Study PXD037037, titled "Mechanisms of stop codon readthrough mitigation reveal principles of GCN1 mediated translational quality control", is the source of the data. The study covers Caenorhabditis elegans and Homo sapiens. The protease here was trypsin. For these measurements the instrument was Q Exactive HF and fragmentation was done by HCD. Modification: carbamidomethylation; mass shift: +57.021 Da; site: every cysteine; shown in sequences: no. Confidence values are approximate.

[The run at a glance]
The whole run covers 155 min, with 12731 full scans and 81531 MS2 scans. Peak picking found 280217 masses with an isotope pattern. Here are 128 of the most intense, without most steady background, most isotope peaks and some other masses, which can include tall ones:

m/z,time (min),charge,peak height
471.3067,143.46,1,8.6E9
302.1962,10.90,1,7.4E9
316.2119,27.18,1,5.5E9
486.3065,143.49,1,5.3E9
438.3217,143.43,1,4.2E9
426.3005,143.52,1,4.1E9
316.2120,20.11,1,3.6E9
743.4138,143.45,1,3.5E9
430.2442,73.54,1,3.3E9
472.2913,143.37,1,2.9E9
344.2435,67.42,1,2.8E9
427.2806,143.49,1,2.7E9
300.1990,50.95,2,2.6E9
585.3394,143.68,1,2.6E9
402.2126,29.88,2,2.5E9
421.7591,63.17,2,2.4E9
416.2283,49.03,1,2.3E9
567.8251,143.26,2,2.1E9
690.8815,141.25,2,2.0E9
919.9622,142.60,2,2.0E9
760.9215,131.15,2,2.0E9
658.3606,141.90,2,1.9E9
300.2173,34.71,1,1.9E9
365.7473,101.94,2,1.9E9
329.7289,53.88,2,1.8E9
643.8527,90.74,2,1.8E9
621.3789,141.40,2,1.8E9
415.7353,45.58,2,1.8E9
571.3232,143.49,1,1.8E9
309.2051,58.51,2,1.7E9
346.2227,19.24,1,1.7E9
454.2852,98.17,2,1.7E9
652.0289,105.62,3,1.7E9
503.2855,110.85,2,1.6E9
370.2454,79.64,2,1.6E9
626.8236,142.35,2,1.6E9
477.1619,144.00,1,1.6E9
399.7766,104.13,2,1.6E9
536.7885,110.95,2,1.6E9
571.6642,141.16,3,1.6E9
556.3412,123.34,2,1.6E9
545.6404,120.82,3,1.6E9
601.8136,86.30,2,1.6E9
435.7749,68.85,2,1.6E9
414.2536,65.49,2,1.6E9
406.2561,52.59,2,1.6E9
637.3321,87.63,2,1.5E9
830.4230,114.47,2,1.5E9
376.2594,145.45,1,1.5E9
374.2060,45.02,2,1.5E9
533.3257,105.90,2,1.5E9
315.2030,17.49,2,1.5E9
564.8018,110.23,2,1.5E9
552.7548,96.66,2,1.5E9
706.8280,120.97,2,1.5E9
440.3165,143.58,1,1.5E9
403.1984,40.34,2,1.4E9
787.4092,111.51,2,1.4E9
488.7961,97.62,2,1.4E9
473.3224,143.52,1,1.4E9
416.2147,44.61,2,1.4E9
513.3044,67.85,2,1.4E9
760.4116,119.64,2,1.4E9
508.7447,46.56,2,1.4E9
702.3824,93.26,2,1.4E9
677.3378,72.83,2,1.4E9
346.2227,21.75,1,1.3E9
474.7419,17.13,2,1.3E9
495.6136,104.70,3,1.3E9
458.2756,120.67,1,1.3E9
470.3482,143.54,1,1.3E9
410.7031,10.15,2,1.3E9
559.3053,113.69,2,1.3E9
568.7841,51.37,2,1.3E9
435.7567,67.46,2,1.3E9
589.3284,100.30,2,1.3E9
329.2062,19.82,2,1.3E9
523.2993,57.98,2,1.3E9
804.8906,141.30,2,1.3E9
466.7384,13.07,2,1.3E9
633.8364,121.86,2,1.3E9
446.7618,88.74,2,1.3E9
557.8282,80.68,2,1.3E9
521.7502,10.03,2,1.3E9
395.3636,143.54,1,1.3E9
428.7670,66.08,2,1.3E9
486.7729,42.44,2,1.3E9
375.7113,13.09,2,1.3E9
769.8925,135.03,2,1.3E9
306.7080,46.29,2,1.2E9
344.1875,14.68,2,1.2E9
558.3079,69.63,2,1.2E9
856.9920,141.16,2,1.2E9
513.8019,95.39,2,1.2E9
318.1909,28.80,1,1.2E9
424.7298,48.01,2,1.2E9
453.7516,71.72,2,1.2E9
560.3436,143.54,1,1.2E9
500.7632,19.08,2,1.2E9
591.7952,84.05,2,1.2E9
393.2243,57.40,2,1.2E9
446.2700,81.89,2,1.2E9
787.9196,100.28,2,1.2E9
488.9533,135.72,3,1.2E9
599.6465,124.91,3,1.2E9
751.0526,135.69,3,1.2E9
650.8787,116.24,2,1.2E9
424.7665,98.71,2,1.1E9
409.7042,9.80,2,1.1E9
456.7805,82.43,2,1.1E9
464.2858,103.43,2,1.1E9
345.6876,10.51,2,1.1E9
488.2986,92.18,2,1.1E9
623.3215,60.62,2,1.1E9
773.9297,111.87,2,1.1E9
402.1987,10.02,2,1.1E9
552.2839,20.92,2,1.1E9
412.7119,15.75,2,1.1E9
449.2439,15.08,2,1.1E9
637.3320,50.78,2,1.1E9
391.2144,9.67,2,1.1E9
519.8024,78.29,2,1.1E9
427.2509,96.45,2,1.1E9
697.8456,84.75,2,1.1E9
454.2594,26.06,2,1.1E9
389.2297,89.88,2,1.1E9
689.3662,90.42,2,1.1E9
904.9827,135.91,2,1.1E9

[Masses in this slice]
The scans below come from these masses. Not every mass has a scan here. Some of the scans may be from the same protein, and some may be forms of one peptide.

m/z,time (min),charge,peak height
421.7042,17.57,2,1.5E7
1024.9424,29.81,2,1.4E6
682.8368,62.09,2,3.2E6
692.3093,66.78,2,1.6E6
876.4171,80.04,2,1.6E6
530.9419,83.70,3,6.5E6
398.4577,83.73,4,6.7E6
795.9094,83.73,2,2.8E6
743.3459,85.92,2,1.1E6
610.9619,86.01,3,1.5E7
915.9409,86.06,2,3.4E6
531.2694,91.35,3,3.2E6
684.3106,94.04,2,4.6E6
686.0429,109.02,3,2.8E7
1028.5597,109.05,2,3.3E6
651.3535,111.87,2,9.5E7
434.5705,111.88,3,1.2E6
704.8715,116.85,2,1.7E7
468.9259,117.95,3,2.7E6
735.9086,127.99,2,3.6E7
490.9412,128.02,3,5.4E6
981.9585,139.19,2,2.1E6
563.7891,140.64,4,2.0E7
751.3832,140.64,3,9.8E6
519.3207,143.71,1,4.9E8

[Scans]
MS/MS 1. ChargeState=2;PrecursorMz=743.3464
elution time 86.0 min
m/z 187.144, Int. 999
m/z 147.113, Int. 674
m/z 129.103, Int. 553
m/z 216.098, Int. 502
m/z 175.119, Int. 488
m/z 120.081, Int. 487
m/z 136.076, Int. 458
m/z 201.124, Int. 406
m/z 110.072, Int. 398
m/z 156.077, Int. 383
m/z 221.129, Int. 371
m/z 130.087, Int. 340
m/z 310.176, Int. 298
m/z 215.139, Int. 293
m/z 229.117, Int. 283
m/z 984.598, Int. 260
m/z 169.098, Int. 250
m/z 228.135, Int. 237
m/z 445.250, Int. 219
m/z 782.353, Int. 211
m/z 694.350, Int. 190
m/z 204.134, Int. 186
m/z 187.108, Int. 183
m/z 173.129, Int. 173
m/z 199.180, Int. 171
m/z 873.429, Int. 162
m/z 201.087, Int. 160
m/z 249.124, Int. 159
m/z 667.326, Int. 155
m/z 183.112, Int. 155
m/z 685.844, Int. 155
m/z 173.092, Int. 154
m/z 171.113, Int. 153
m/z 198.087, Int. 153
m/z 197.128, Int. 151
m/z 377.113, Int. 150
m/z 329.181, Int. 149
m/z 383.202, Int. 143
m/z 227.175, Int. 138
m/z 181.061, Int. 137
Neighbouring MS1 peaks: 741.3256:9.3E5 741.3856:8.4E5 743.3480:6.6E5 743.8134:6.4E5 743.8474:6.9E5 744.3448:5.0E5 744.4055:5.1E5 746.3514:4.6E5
Marked peaks: 129.103 (y1-H2O); 130.087 (y1-NH3); 136.076 (Y immonium); 147.113 (y1); 187.144 (a2); 197.128 (b2-H2O); 215.139 (b2); 310.176 (y2); 329.181 (b3); 377.113 (int(NM[+15.9949]D)); 667.326 (y5); 782.353 (y6)
Top hit: TLNM[+15.9949]DIDVEEYK - 99%
Source protein: Peptidase_M13 domain-containing protein (CELE_F42G10.1, Q09393)

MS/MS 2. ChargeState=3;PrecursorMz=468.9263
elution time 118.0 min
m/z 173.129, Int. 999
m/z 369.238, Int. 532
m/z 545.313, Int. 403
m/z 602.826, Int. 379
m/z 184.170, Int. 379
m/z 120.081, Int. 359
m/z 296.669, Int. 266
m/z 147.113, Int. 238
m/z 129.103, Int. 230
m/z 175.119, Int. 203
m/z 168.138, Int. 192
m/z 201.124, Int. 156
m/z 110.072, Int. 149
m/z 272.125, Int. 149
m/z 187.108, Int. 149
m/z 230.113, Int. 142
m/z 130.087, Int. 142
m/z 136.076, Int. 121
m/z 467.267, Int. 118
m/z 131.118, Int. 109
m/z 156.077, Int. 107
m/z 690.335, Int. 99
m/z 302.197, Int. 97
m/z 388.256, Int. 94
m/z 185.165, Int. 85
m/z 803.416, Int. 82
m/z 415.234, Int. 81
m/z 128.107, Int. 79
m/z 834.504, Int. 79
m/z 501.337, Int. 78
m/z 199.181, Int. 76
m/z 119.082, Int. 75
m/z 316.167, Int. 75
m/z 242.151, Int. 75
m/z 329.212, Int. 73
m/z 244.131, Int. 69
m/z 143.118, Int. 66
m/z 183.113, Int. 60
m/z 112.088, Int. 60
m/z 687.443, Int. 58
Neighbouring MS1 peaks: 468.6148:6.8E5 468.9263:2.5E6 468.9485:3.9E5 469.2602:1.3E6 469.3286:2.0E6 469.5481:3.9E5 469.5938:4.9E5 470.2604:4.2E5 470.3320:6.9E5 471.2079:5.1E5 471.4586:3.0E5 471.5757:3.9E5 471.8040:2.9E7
Marked peaks: 112.088 (R-NH3 immonium); 120.081 (F immonium); 173.129 (a2); 175.119 (y1); 183.113 (b2-H2O); 201.124 (b2); 272.125 (int(DGV)); 296.669 (y4++); 467.267 (y7++); 545.313 (y9++); 602.826 (y10++); 690.335 (y5-NH3); 803.416 (y6-NH3)
Top hit: SLDGVILDFNRR - 90%
Source protein: Periodic tryptophan protein 2 homolog (F55F8.3, P91341)

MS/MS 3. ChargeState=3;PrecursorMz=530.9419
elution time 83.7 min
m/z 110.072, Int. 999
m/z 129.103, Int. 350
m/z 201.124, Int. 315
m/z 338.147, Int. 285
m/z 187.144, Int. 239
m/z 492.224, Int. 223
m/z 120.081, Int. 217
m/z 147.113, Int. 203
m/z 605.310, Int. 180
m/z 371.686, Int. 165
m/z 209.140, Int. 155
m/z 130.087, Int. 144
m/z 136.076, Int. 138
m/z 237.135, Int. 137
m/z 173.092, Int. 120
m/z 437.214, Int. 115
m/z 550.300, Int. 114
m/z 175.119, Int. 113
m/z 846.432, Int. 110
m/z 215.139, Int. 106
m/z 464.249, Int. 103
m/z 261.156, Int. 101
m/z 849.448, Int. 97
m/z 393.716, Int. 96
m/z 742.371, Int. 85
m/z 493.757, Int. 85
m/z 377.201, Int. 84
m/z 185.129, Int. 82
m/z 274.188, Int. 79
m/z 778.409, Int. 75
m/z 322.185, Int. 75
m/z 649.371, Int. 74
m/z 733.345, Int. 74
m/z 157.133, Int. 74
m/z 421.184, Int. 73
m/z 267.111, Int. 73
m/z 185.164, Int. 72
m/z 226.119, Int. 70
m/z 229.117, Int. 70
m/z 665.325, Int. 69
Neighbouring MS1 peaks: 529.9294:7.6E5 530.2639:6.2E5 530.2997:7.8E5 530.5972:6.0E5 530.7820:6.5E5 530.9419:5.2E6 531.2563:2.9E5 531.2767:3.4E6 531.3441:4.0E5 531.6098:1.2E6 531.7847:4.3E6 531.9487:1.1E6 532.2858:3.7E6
Marked peaks: 110.072 (H immonium); 129.103 (y1-H2O); 130.087 (y1-NH3); 147.113 (y1); 157.133 (int(LA-CO)); 173.092 (a2); 185.129 (int(LA)); 201.124 (int(LD-CO)); 209.140 (int(HV-CO)); 229.117 (int(LD)); 237.135 (int(HV)); 261.156 (y2); 267.111 (int(EH)); 322.185 (int(LAH)); 338.147 (b3); 371.686 (y6++); 421.184 (y3); 437.214 (b4); 464.249 (y12+++); 492.224 (y4); 493.757 (b9++); 550.300 (b5); 605.310 (y5); 665.325 (b6); 742.371 (y6); 778.409 (b7); 849.448 (b8)
Top hit: AEHVLDLAHIACNK - 99%
Source protein: Serine hydroxymethyltransferase (mel-32, P50432)

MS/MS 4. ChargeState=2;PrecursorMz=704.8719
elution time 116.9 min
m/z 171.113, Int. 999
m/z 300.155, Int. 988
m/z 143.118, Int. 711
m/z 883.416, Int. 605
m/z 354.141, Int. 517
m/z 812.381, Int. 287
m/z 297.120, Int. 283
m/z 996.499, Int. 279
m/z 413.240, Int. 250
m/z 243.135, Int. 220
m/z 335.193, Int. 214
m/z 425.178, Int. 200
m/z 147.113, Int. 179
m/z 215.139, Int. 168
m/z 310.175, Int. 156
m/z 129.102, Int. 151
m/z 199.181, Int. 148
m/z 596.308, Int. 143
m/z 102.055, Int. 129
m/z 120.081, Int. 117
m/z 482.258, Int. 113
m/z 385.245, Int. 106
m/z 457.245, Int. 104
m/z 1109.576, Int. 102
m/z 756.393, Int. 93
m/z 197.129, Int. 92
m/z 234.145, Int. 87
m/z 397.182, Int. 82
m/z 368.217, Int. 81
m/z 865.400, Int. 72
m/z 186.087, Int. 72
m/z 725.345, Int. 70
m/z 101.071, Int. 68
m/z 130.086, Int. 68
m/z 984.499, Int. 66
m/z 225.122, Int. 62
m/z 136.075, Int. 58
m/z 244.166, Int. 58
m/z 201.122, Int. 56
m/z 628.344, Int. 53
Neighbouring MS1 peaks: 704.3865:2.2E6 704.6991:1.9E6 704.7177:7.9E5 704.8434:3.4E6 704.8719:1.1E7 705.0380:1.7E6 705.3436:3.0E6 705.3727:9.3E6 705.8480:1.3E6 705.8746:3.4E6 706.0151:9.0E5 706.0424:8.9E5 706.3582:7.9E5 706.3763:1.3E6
Marked peaks: 102.055 (E immonium); 120.081 (F immonium); 129.102 (y1-H2O); 130.086 (y1-NH3); 143.118 (a2); 147.113 (y1); 171.113 (b2); 215.139 (int(LE-CO)); 225.122 (int(LE-H2O)); 234.145 (y2); 243.135 (int(LE)); 300.155 (b3); 335.193 (y3); 385.245 (a4); 413.240 (b4); 482.258 (y4); 596.308 (y5); 725.345 (y6); 812.381 (y7); 865.400 (y8-H2O); 883.416 (y8); 996.499 (y9); 1109.576 (y10)
Top hit: GLELIASENFTSK - 99%
Source protein: Serine hydroxymethyltransferase (mel-32, P50432)

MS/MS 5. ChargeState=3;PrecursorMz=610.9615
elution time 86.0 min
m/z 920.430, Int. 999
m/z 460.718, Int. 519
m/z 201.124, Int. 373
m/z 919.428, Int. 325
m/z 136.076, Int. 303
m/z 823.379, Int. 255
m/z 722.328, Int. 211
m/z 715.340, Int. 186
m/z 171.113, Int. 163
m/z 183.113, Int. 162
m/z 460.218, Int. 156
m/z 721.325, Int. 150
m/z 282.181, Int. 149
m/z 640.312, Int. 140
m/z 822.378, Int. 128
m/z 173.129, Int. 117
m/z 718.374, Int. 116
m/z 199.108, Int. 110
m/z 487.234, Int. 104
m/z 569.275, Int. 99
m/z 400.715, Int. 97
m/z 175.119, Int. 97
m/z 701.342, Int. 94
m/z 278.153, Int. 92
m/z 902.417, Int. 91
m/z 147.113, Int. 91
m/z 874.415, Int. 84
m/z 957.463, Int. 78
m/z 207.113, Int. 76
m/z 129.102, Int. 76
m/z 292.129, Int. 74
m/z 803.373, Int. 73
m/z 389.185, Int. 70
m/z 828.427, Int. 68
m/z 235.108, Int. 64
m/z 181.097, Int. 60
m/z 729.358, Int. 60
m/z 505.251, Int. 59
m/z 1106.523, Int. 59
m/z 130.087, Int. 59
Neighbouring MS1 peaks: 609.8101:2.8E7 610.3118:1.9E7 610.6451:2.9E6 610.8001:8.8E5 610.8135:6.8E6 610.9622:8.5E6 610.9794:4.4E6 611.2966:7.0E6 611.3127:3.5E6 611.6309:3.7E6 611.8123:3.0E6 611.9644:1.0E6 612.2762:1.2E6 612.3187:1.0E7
Marked peaks: 129.102 (y1-H2O); 130.087 (y1-NH3); 136.076 (Y immonium); 147.113 (y1); 201.124 (a2); 278.153 (y2); 389.185 (y3-NH3); 569.275 (y4); 640.312 (y5); 715.340 (b6); 803.373 (y6); 828.427 (b7); 874.415 (y7); 957.463 (b8)
Top hit: VESRNELEAYAYQMK - 99%
Source protein: Endoplasmic reticulum chaperone BiP homolog (hsp-4, P20163)

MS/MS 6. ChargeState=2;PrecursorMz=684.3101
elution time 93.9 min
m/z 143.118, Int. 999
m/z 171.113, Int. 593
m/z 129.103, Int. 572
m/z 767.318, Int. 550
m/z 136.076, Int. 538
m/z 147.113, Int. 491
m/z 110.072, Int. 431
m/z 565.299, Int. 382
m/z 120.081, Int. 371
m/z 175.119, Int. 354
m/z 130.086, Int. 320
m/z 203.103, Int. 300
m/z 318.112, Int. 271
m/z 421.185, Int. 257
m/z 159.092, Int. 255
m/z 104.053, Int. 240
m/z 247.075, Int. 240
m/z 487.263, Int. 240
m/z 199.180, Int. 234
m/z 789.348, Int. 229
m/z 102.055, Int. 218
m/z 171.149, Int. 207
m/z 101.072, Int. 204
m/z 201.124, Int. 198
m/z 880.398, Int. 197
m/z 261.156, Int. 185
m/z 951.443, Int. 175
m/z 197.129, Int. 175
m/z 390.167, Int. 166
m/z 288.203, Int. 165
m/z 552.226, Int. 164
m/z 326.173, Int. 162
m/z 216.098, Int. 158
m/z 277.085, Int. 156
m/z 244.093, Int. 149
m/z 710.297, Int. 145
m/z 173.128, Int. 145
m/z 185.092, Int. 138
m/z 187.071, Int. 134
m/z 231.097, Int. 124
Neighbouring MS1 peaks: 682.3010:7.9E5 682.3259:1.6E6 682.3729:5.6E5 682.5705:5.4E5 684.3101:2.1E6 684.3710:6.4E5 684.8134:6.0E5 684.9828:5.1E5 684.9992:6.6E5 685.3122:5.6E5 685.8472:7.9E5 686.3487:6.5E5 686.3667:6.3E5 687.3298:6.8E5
Marked peaks: 104.053 (M immonium); 129.103 (y1-H2O); 130.086 (y1-NH3); 143.118 (a2); 147.113 (y1); 171.113 (b2); 216.098 (int(GSA)); 261.156 (y2); 318.112 (int(MDA)); 421.185 (y3); 552.226 (y4); 710.297 (y6); 767.318 (y7); 880.398 (y8); 951.443 (y9)
Top hit: AVMDALGSAMCNK - 99%
Source protein: Serine hydroxymethyltransferase (mel-32, P50432)

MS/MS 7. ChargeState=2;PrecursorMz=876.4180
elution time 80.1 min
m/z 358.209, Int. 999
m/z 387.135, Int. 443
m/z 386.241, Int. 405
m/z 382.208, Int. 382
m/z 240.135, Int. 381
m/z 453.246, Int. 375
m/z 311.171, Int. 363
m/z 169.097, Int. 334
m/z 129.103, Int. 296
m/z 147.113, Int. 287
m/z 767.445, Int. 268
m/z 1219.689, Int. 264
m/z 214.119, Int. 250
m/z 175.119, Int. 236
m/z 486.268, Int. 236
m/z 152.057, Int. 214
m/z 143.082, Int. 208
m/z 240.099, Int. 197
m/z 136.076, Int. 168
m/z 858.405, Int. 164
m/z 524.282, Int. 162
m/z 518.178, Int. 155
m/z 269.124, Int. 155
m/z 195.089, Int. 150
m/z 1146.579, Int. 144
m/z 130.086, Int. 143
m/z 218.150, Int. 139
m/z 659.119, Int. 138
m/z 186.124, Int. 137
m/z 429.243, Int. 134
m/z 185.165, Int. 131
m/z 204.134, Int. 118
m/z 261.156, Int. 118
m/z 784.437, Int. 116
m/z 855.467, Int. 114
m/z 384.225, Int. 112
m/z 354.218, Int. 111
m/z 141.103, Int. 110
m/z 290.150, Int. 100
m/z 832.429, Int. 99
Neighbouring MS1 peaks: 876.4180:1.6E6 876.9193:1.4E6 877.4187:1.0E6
Marked peaks: 129.103 (y1-H2O); 130.086 (y1-NH3); 147.113 (y1); 186.124 (y2-H2O); 204.134 (y2); 240.099 (b2-NH3); 261.156 (y3); 358.209 (y4); 387.135 (b3-NH3); 429.243 (y5); 486.268 (y6); 518.178 (b4-NH3); 784.437 (y10); 855.467 (y11); 1146.579 (y14)
Top hit: QQM[+15.9949]MAGSFAGAAVGAPGGK - 85%; else QQMM[+15.9949]AGSFAGAAVGAPGGK - 15%
Source protein: Troponin T (tnt-2, Q7Z072)

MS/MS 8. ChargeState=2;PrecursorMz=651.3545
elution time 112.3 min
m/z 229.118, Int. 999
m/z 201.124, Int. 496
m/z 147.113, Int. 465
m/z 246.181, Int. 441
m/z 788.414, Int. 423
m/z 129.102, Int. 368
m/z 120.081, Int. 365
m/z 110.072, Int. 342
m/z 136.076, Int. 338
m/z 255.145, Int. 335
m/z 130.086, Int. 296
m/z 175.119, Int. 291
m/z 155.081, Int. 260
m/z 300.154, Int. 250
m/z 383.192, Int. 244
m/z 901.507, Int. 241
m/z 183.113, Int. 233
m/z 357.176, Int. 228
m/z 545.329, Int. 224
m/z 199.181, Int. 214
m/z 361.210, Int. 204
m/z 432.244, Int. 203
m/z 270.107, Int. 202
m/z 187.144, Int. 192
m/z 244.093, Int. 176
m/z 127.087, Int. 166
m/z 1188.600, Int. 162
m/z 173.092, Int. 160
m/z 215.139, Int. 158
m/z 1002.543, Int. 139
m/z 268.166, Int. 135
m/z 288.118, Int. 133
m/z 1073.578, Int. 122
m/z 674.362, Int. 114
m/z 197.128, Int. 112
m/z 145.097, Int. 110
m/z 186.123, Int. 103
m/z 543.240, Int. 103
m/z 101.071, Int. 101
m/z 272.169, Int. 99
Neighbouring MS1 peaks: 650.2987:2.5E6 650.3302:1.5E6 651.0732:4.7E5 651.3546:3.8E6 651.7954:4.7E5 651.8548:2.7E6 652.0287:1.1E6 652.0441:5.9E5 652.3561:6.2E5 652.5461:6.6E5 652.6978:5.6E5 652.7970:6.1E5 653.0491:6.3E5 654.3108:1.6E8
Marked peaks: 129.102 (y1-H2O); 130.086 (y1-NH3); 145.097 (int(AT-CO)); 147.113 (y1); 155.081 (int(AT-H2O)); 173.092 (int(AT)); 187.144 (int(TL-CO)); 197.128 (int(TL-H2O)); 201.124 (a2); 215.139 (int(TL)); 229.118 (b2); 244.093 (int(NE)); 246.181 (y2); 270.107 (int(DAT-H2O)); 288.118 (int(DAT)); 300.154 (b3); 357.176 (int(LNE)); 361.210 (y3); 383.192 (b4-H2O); 432.244 (y4); 545.329 (y5); 674.362 (y6); 788.414 (y7); 901.507 (y8); 1002.543 (y9); 1073.578 (y10); 1188.600 (y11)
Top hit: LDATLNELADVK - 99%
Source protein: Protein disulfide-isomerase 1 (pdi-1, Q17967)

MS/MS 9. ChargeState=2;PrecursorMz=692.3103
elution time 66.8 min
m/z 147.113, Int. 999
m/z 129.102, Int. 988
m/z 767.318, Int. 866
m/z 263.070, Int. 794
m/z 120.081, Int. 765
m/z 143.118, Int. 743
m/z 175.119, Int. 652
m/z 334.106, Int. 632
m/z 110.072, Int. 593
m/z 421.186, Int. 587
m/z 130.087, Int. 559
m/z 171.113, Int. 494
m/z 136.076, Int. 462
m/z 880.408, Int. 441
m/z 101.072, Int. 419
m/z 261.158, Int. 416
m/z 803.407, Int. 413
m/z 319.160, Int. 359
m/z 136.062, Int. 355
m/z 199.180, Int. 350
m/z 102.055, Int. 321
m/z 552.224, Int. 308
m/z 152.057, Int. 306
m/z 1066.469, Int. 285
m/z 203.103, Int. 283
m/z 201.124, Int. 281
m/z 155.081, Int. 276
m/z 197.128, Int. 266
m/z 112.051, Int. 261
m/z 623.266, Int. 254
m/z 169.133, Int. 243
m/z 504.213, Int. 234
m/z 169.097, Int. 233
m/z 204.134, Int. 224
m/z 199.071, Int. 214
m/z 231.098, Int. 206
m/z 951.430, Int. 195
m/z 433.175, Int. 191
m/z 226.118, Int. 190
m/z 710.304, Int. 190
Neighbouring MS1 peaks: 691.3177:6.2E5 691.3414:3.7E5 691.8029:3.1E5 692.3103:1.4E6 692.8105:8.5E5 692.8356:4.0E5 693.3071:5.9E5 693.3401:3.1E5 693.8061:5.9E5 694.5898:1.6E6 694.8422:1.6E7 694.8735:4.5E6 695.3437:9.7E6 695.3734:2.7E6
Against scan 6, this peptide measures about 16.00 Da heavier. Shared peaks include scan 6's y1, y2, y3, y4, y6, y7, y8 and y9.
Marked peaks: 129.102 (y1-H2O); 130.087 (y1-NH3); 143.118 (a2); 147.113 (y1); 171.113 (b2); 261.158 (y2); 263.070 (int(M[+15.9949]D)); 334.106 (int(M[+15.9949]DA)); 421.186 (y3); 433.175 (b4); 504.213 (b5); 552.224 (y4); 623.266 (y5); 710.304 (y6); 767.318 (y7); 880.408 (y8); 951.430 (y9); 1066.469 (y10)
Top hit: AVM[+15.9949]DALGSAMCNK - 99%
Source protein: Serine hydroxymethyltransferase (mel-32, P50432)

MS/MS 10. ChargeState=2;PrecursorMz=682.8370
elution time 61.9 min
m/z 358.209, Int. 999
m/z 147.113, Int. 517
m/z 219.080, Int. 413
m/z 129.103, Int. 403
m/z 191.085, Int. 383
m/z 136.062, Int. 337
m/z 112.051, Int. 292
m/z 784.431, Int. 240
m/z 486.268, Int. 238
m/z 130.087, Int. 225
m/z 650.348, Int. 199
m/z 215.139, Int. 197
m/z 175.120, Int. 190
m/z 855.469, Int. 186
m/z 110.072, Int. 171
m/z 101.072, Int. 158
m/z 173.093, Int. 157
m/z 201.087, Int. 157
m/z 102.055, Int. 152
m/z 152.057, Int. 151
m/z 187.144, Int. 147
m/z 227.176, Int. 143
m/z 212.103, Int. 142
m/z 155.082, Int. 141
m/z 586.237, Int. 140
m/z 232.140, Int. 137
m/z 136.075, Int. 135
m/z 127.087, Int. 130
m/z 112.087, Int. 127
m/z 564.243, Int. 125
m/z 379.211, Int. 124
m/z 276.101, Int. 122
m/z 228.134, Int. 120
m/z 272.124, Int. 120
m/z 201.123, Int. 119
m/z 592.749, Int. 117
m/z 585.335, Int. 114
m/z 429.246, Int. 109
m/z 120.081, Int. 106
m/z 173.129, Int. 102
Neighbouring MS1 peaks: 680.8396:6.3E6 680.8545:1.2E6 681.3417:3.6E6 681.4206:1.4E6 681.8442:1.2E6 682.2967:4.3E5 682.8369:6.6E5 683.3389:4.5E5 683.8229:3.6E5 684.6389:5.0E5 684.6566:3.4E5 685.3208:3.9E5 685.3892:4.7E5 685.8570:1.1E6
Compared with scan 7, this peptide measures about 387.16 Da lighter. The peaks in common include that scan's y1, y4, y5, y6, y10 and y11.
Marked peaks: 120.081 (F immonium); 129.103 (y1-H2O); 130.087 (y1-NH3); 147.113 (y1); 155.082 (b2-CH4SO); 191.085 (a2); 212.103 (b3-CH4SO); 219.080 (b2); 228.134 (int(AVG)); 276.101 (b3); 358.209 (y4); 429.246 (y5); 486.268 (y6); 585.335 (y7); 784.431 (y10); 855.469 (y11)
Top hit: M[+15.9949]AGSFAGAAVGAPGGK - 99%
Source protein: Troponin T (tnt-2, Q7Z072)

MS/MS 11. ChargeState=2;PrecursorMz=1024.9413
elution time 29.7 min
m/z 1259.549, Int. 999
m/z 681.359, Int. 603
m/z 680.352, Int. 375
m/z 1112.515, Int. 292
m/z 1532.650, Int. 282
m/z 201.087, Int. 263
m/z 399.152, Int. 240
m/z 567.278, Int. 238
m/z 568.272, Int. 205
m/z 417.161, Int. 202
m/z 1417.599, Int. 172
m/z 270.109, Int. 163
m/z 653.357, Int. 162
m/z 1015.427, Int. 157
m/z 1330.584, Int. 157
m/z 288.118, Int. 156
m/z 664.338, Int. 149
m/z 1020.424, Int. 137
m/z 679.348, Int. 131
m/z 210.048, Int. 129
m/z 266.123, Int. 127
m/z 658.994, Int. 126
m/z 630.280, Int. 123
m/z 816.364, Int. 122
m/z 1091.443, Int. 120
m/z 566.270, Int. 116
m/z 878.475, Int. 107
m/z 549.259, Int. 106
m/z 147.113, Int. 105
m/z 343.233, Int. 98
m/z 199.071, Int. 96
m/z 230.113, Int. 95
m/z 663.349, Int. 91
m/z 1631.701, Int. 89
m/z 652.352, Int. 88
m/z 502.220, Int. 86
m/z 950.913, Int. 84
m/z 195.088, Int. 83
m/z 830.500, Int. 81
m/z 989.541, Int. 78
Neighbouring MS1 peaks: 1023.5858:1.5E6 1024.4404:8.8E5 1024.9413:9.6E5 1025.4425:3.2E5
Marked peaks: 199.071 (b2-H2O); 201.087 (int(AE)); 270.109 (b3-H2O); 288.118 (b3); 399.152 (b4-H2O); 417.161 (b4); 630.280 (y12++); 816.364 (y16++); 950.913 (b19++); 1015.427 (precursor-H2O++); 1020.424 (y9); 1091.443 (y10); 1259.549 (y12); 1330.584 (y13); 1417.599 (y14); 1532.650 (y15); 1631.701 (y16)
Top hit: ESAEVDSAPAAGGRKDEDDE selected as M+1 - 90%
Source protein: Proteoglycan 4 (CELE_ZC449.5, Q23330)

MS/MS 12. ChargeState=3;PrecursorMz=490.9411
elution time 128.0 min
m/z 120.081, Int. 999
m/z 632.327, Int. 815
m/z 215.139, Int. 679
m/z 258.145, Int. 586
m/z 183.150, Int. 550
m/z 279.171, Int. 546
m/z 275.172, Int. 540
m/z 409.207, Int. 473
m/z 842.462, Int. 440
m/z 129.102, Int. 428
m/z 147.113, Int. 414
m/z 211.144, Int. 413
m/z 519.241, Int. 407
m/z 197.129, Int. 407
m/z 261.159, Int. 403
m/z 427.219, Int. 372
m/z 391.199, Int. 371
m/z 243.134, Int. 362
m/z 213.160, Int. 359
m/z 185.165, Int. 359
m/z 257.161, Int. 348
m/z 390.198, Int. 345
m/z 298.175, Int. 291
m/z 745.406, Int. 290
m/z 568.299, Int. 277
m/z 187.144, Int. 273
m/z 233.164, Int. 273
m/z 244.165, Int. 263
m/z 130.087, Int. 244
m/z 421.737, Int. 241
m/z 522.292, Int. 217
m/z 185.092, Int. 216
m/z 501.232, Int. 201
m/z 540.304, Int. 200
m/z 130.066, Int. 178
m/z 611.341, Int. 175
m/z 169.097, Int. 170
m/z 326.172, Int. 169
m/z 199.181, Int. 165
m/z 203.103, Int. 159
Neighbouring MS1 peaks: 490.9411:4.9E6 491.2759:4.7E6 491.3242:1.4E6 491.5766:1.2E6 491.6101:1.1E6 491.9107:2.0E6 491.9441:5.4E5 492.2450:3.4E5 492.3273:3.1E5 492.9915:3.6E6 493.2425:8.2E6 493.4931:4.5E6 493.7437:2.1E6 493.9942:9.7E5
Marked peaks: 129.102 (y1-H2O); 130.087 (y1-NH3); 147.113 (y1); 169.097 (int(AP)); 183.150 (int(PL-CO)); 185.092 (int(TT-H2O)); 203.103 (int(TT)); 211.144 (int(PL)); 215.139 (a2); 243.134 (b2); 257.161 (y2-H2O); 258.145 (y2-NH3); 275.172 (y2); 326.172 (b3-H2O); 390.198 (y3); 421.737 (y7++); 427.219 (b4-H2O); 501.232 (y4-H2O); 519.241 (y4); 540.304 (b5-H2O); 568.299 (int(PLLED)); 611.341 (b6-H2O); 632.327 (y5); 745.406 (y6); 842.462 (y7)
Top hit: ELTTIAPLLEDQK - 99%
Source protein: Proteoglycan 4 (CELE_ZC449.5, Q23330)

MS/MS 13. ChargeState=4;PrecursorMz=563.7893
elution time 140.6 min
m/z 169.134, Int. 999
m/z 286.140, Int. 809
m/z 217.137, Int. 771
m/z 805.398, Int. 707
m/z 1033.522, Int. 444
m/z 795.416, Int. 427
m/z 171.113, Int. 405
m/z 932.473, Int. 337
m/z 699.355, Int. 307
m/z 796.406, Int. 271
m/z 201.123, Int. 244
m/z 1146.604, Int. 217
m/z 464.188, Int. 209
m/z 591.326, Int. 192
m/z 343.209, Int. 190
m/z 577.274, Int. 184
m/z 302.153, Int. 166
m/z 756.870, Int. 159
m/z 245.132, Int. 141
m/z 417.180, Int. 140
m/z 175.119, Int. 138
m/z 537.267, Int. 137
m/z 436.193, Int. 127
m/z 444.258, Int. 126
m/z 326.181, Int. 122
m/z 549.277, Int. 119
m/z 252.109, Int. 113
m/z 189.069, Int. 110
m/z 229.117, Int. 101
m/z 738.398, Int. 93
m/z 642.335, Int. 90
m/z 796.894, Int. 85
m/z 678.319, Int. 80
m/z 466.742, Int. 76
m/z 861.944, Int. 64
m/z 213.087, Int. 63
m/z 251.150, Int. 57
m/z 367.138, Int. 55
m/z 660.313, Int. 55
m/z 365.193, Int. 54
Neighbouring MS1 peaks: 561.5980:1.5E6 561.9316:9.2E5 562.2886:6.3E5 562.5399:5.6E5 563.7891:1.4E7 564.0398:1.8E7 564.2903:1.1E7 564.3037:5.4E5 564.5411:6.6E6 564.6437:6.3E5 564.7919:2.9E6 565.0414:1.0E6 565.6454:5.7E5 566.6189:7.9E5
Marked peaks: 171.113 (int(GL)); 175.119 (y1); 189.069 (int(MG)); 201.123 (int(LD-CO)); 213.087 (int(PD)); 217.137 (a2); 229.117 (int(LD)); 245.132 (b2); 251.150 (int(HL)); 252.109 (int(GGH)); 286.140 (int(GLD)); 302.153 (b3); 326.181 (y3-NH3); 343.209 (y3); 365.193 (int(GGHL)); 367.138 (int(DGGH)); 417.180 (int(MGLD)); 444.258 (y4); 464.188 (int(PDGGH)); 466.742 (y8++); 537.267 (y15+++); 577.274 (int(PDGGHL)); 591.326 (y5); 642.335 (y11++); 699.355 (y13++); 738.398 (y6); 756.870 (y14++); 795.416 (y7); 805.398 (y15++); 861.944 (y16++); 932.473 (y8); 1033.522 (y9); 1146.604 (y10)
Top hit: IMGLDLPDGGHLTHGFFTPAR - 99%
Source protein: Serine hydroxymethyltransferase (mel-32, P50432)

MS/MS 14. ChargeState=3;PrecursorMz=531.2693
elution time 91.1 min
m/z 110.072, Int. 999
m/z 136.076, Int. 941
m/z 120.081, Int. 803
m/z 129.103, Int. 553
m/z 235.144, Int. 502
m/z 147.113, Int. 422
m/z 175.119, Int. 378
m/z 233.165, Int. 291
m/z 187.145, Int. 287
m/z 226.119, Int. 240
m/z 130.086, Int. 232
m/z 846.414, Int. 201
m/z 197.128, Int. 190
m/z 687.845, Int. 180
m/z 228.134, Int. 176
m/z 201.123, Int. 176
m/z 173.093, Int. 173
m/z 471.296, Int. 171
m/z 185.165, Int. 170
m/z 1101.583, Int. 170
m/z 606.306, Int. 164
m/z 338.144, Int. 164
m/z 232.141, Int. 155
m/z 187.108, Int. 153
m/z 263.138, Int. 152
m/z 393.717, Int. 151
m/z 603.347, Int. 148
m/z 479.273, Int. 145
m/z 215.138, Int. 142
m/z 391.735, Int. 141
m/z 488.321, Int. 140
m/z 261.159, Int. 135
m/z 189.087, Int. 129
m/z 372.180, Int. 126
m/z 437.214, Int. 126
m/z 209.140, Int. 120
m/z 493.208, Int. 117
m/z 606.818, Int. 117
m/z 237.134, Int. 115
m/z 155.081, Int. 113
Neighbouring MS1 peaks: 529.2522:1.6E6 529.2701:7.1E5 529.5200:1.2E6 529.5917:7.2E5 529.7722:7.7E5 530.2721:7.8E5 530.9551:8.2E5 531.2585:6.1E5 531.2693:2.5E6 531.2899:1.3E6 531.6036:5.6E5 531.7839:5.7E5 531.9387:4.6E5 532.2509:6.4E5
Compared with scan 3, this peptide measures about 0.98 Da heavier. Shared peaks include that scan's b3, b4 and y1. Moved by the same mass, divided by the ion's charge: scan 3's y4 to 493.208, y6++ to 372.180.
Marked peaks: 110.072 (H immonium); 129.103 (y1-H2O); 130.086 (y1-NH3); 147.113 (y1); 173.093 (a2); 338.144 (b3); 372.180 (y6++); 437.214 (b4); 493.208 (y4); 687.845 (y12-NH3++)
Top hit: AEHVLDLAHIACN[+0.9840]K - 80%
Source protein: Serine hydroxymethyltransferase (mel-32, P50432), if the peptide is right

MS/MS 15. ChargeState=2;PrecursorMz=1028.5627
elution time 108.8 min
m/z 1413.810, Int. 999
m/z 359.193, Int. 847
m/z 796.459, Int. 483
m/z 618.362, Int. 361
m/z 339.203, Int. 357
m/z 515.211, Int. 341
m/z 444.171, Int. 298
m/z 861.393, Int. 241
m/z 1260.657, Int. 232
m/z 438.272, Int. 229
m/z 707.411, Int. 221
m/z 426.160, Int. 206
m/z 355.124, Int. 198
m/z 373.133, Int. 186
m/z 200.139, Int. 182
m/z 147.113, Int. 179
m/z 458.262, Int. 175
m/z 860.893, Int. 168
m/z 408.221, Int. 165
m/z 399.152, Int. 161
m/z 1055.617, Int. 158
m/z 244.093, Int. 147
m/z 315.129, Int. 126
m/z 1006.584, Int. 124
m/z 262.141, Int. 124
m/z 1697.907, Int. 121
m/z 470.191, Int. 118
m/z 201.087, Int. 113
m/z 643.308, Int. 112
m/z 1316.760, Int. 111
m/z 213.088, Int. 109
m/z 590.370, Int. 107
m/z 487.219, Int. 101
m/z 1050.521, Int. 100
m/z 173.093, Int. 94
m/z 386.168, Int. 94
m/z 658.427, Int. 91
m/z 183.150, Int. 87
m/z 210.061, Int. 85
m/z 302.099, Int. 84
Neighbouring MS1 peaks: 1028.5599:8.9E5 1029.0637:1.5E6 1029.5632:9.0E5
Marked peaks: 147.113 (y1); 173.093 (a2); 200.139 (int(AK)); 201.087 (b2); 213.088 (int(PD)); 244.093 (int(GDA)); 262.141 (y2); 302.099 (int(EGD)); 315.129 (int(GDAA)); 339.203 (int(PLQ)); 355.124 (b4-H2O); 359.193 (y3); 373.133 (b4); 426.160 (b5-H2O); 438.272 (int(PLQV)); 444.171 (b5); 458.262 (y4); 487.219 (a6); 515.211 (b6); 618.362 (int(PPVNPI)); 643.308 (b7); 707.411 (y13++); 796.459 (y7); 1006.584 (y9); 1050.521 (b11); 1260.657 (b13); 1316.760 (y12); 1413.810 (y13)
Top hit: AEGDAAKPPVNPIPLQVPDK - 99%
Source protein: Troponin T (tnt-2, Q7Z072)

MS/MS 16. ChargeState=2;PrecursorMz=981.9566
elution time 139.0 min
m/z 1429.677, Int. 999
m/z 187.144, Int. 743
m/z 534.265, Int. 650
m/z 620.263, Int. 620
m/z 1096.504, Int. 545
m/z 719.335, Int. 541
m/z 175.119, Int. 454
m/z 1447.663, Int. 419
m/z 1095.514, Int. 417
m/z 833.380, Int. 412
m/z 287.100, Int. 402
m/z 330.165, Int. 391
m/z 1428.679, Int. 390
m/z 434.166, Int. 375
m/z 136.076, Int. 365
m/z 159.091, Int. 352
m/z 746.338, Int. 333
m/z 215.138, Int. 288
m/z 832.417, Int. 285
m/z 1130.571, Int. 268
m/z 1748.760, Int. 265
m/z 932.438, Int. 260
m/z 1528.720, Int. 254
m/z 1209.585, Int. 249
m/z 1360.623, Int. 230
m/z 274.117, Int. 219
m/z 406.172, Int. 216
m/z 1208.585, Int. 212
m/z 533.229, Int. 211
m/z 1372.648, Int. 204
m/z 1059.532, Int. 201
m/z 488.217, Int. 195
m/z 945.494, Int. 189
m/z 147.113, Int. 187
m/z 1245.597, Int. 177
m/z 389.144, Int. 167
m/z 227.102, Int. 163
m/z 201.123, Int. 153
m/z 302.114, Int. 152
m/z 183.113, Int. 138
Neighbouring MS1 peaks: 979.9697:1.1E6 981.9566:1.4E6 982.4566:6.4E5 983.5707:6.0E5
Marked peaks: 159.091 (W immonium); 175.119 (y1); 187.144 (a2); 215.138 (b2); 274.117 (int(WS)); 302.114 (int(DW)); 330.165 (b3); 389.144 (int(DWS)); 533.229 (y5); 620.263 (y6); 719.335 (y7); 832.417 (y8); 945.494 (y9); 1059.532 (y10); 1130.571 (y11); 1245.597 (y12); 1360.623 (y13); 1429.677 (y14-H2O); 1447.663 (y14); 1748.760 (y16)
Top hit: TIDWSDDANLLVSGGEDR - 99%
Source protein: Periodic tryptophan protein 2 homolog (F55F8.3, P91341)

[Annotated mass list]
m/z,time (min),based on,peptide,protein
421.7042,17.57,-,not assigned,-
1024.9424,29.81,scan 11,ESAEVDSAPAAGGRKDEDDE selected as M+1,Proteoglycan 4 (Q23330)
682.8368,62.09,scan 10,M[+15.9949]AGSFAGAAVGAPGGK,tnt-2
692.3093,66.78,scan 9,AVM[+15.9949]DALGSAMCNK,mel-32
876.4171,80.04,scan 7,QQM[+15.9949]MAGSFAGAAVGAPGGK (site uncertain),tnt-2
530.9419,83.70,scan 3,AEHVLDLAHIACNK,mel-32
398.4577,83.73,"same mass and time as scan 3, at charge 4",AEHVLDLAHIACNK,mel-32
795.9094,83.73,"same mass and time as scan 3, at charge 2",AEHVLDLAHIACNK,mel-32
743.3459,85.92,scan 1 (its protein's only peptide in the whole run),TLNM[+15.9949]DIDVEEYK,Peptidase_M13 domain-containing protein (Q09393) (rests on one peptide)
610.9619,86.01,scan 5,VESRNELEAYAYQMK,hsp-4
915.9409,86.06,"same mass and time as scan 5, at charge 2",VESRNELEAYAYQMK,hsp-4
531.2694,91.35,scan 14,AEHVLDLAHIACN[+0.9840]K (uncertain),"mel-32, if the peptide is right"
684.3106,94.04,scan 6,AVMDALGSAMCNK,mel-32
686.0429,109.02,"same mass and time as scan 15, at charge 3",AEGDAAKPPVNPIPLQVPDK,tnt-2
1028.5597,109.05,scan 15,AEGDAAKPPVNPIPLQVPDK,tnt-2
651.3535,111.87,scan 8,LDATLNELADVK,pdi-1
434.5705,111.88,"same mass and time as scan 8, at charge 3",LDATLNELADVK,pdi-1
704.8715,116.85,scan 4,GLELIASENFTSK,mel-32
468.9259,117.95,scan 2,SLDGVILDFNRR,F55F8.3
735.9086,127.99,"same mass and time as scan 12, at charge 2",ELTTIAPLLEDQK,Proteoglycan 4 (Q23330)
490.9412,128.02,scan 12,ELTTIAPLLEDQK,Proteoglycan 4 (Q23330)
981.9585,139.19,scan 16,TIDWSDDANLLVSGGEDR,F55F8.3
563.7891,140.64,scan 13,IMGLDLPDGGHLTHGFFTPAR,mel-32
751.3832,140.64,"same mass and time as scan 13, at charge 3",IMGLDLPDGGHLTHGFFTPAR,mel-32
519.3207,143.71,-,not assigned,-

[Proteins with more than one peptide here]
- Scans 2 and 16: 2 peptides of Periodic tryptophan protein 2 homolog (F55F8.3, P91341). These scans cover residues 151-168 and 633-644 of its 910 residues.
- Scans 3, 4, 6, 9 and 13: 4 peptides of Serine hydroxymethyltransferase (mel-32, P50432). These scans cover residues 73-98, 164-184 and 398-411 of its 507 residues. Scan 14 may belong here too.
- Scans 7, 10 and 15: 3 peptides of Troponin T (tnt-2, Q7Z072). These scans cover residues 167-185 and 377-396 of its 428 residues.
- Scans 11 and 12: 2 peptides of Proteoglycan 4 (CELE_ZC449.5, Q23330). These scans cover residues 461-493 of its 493 residues.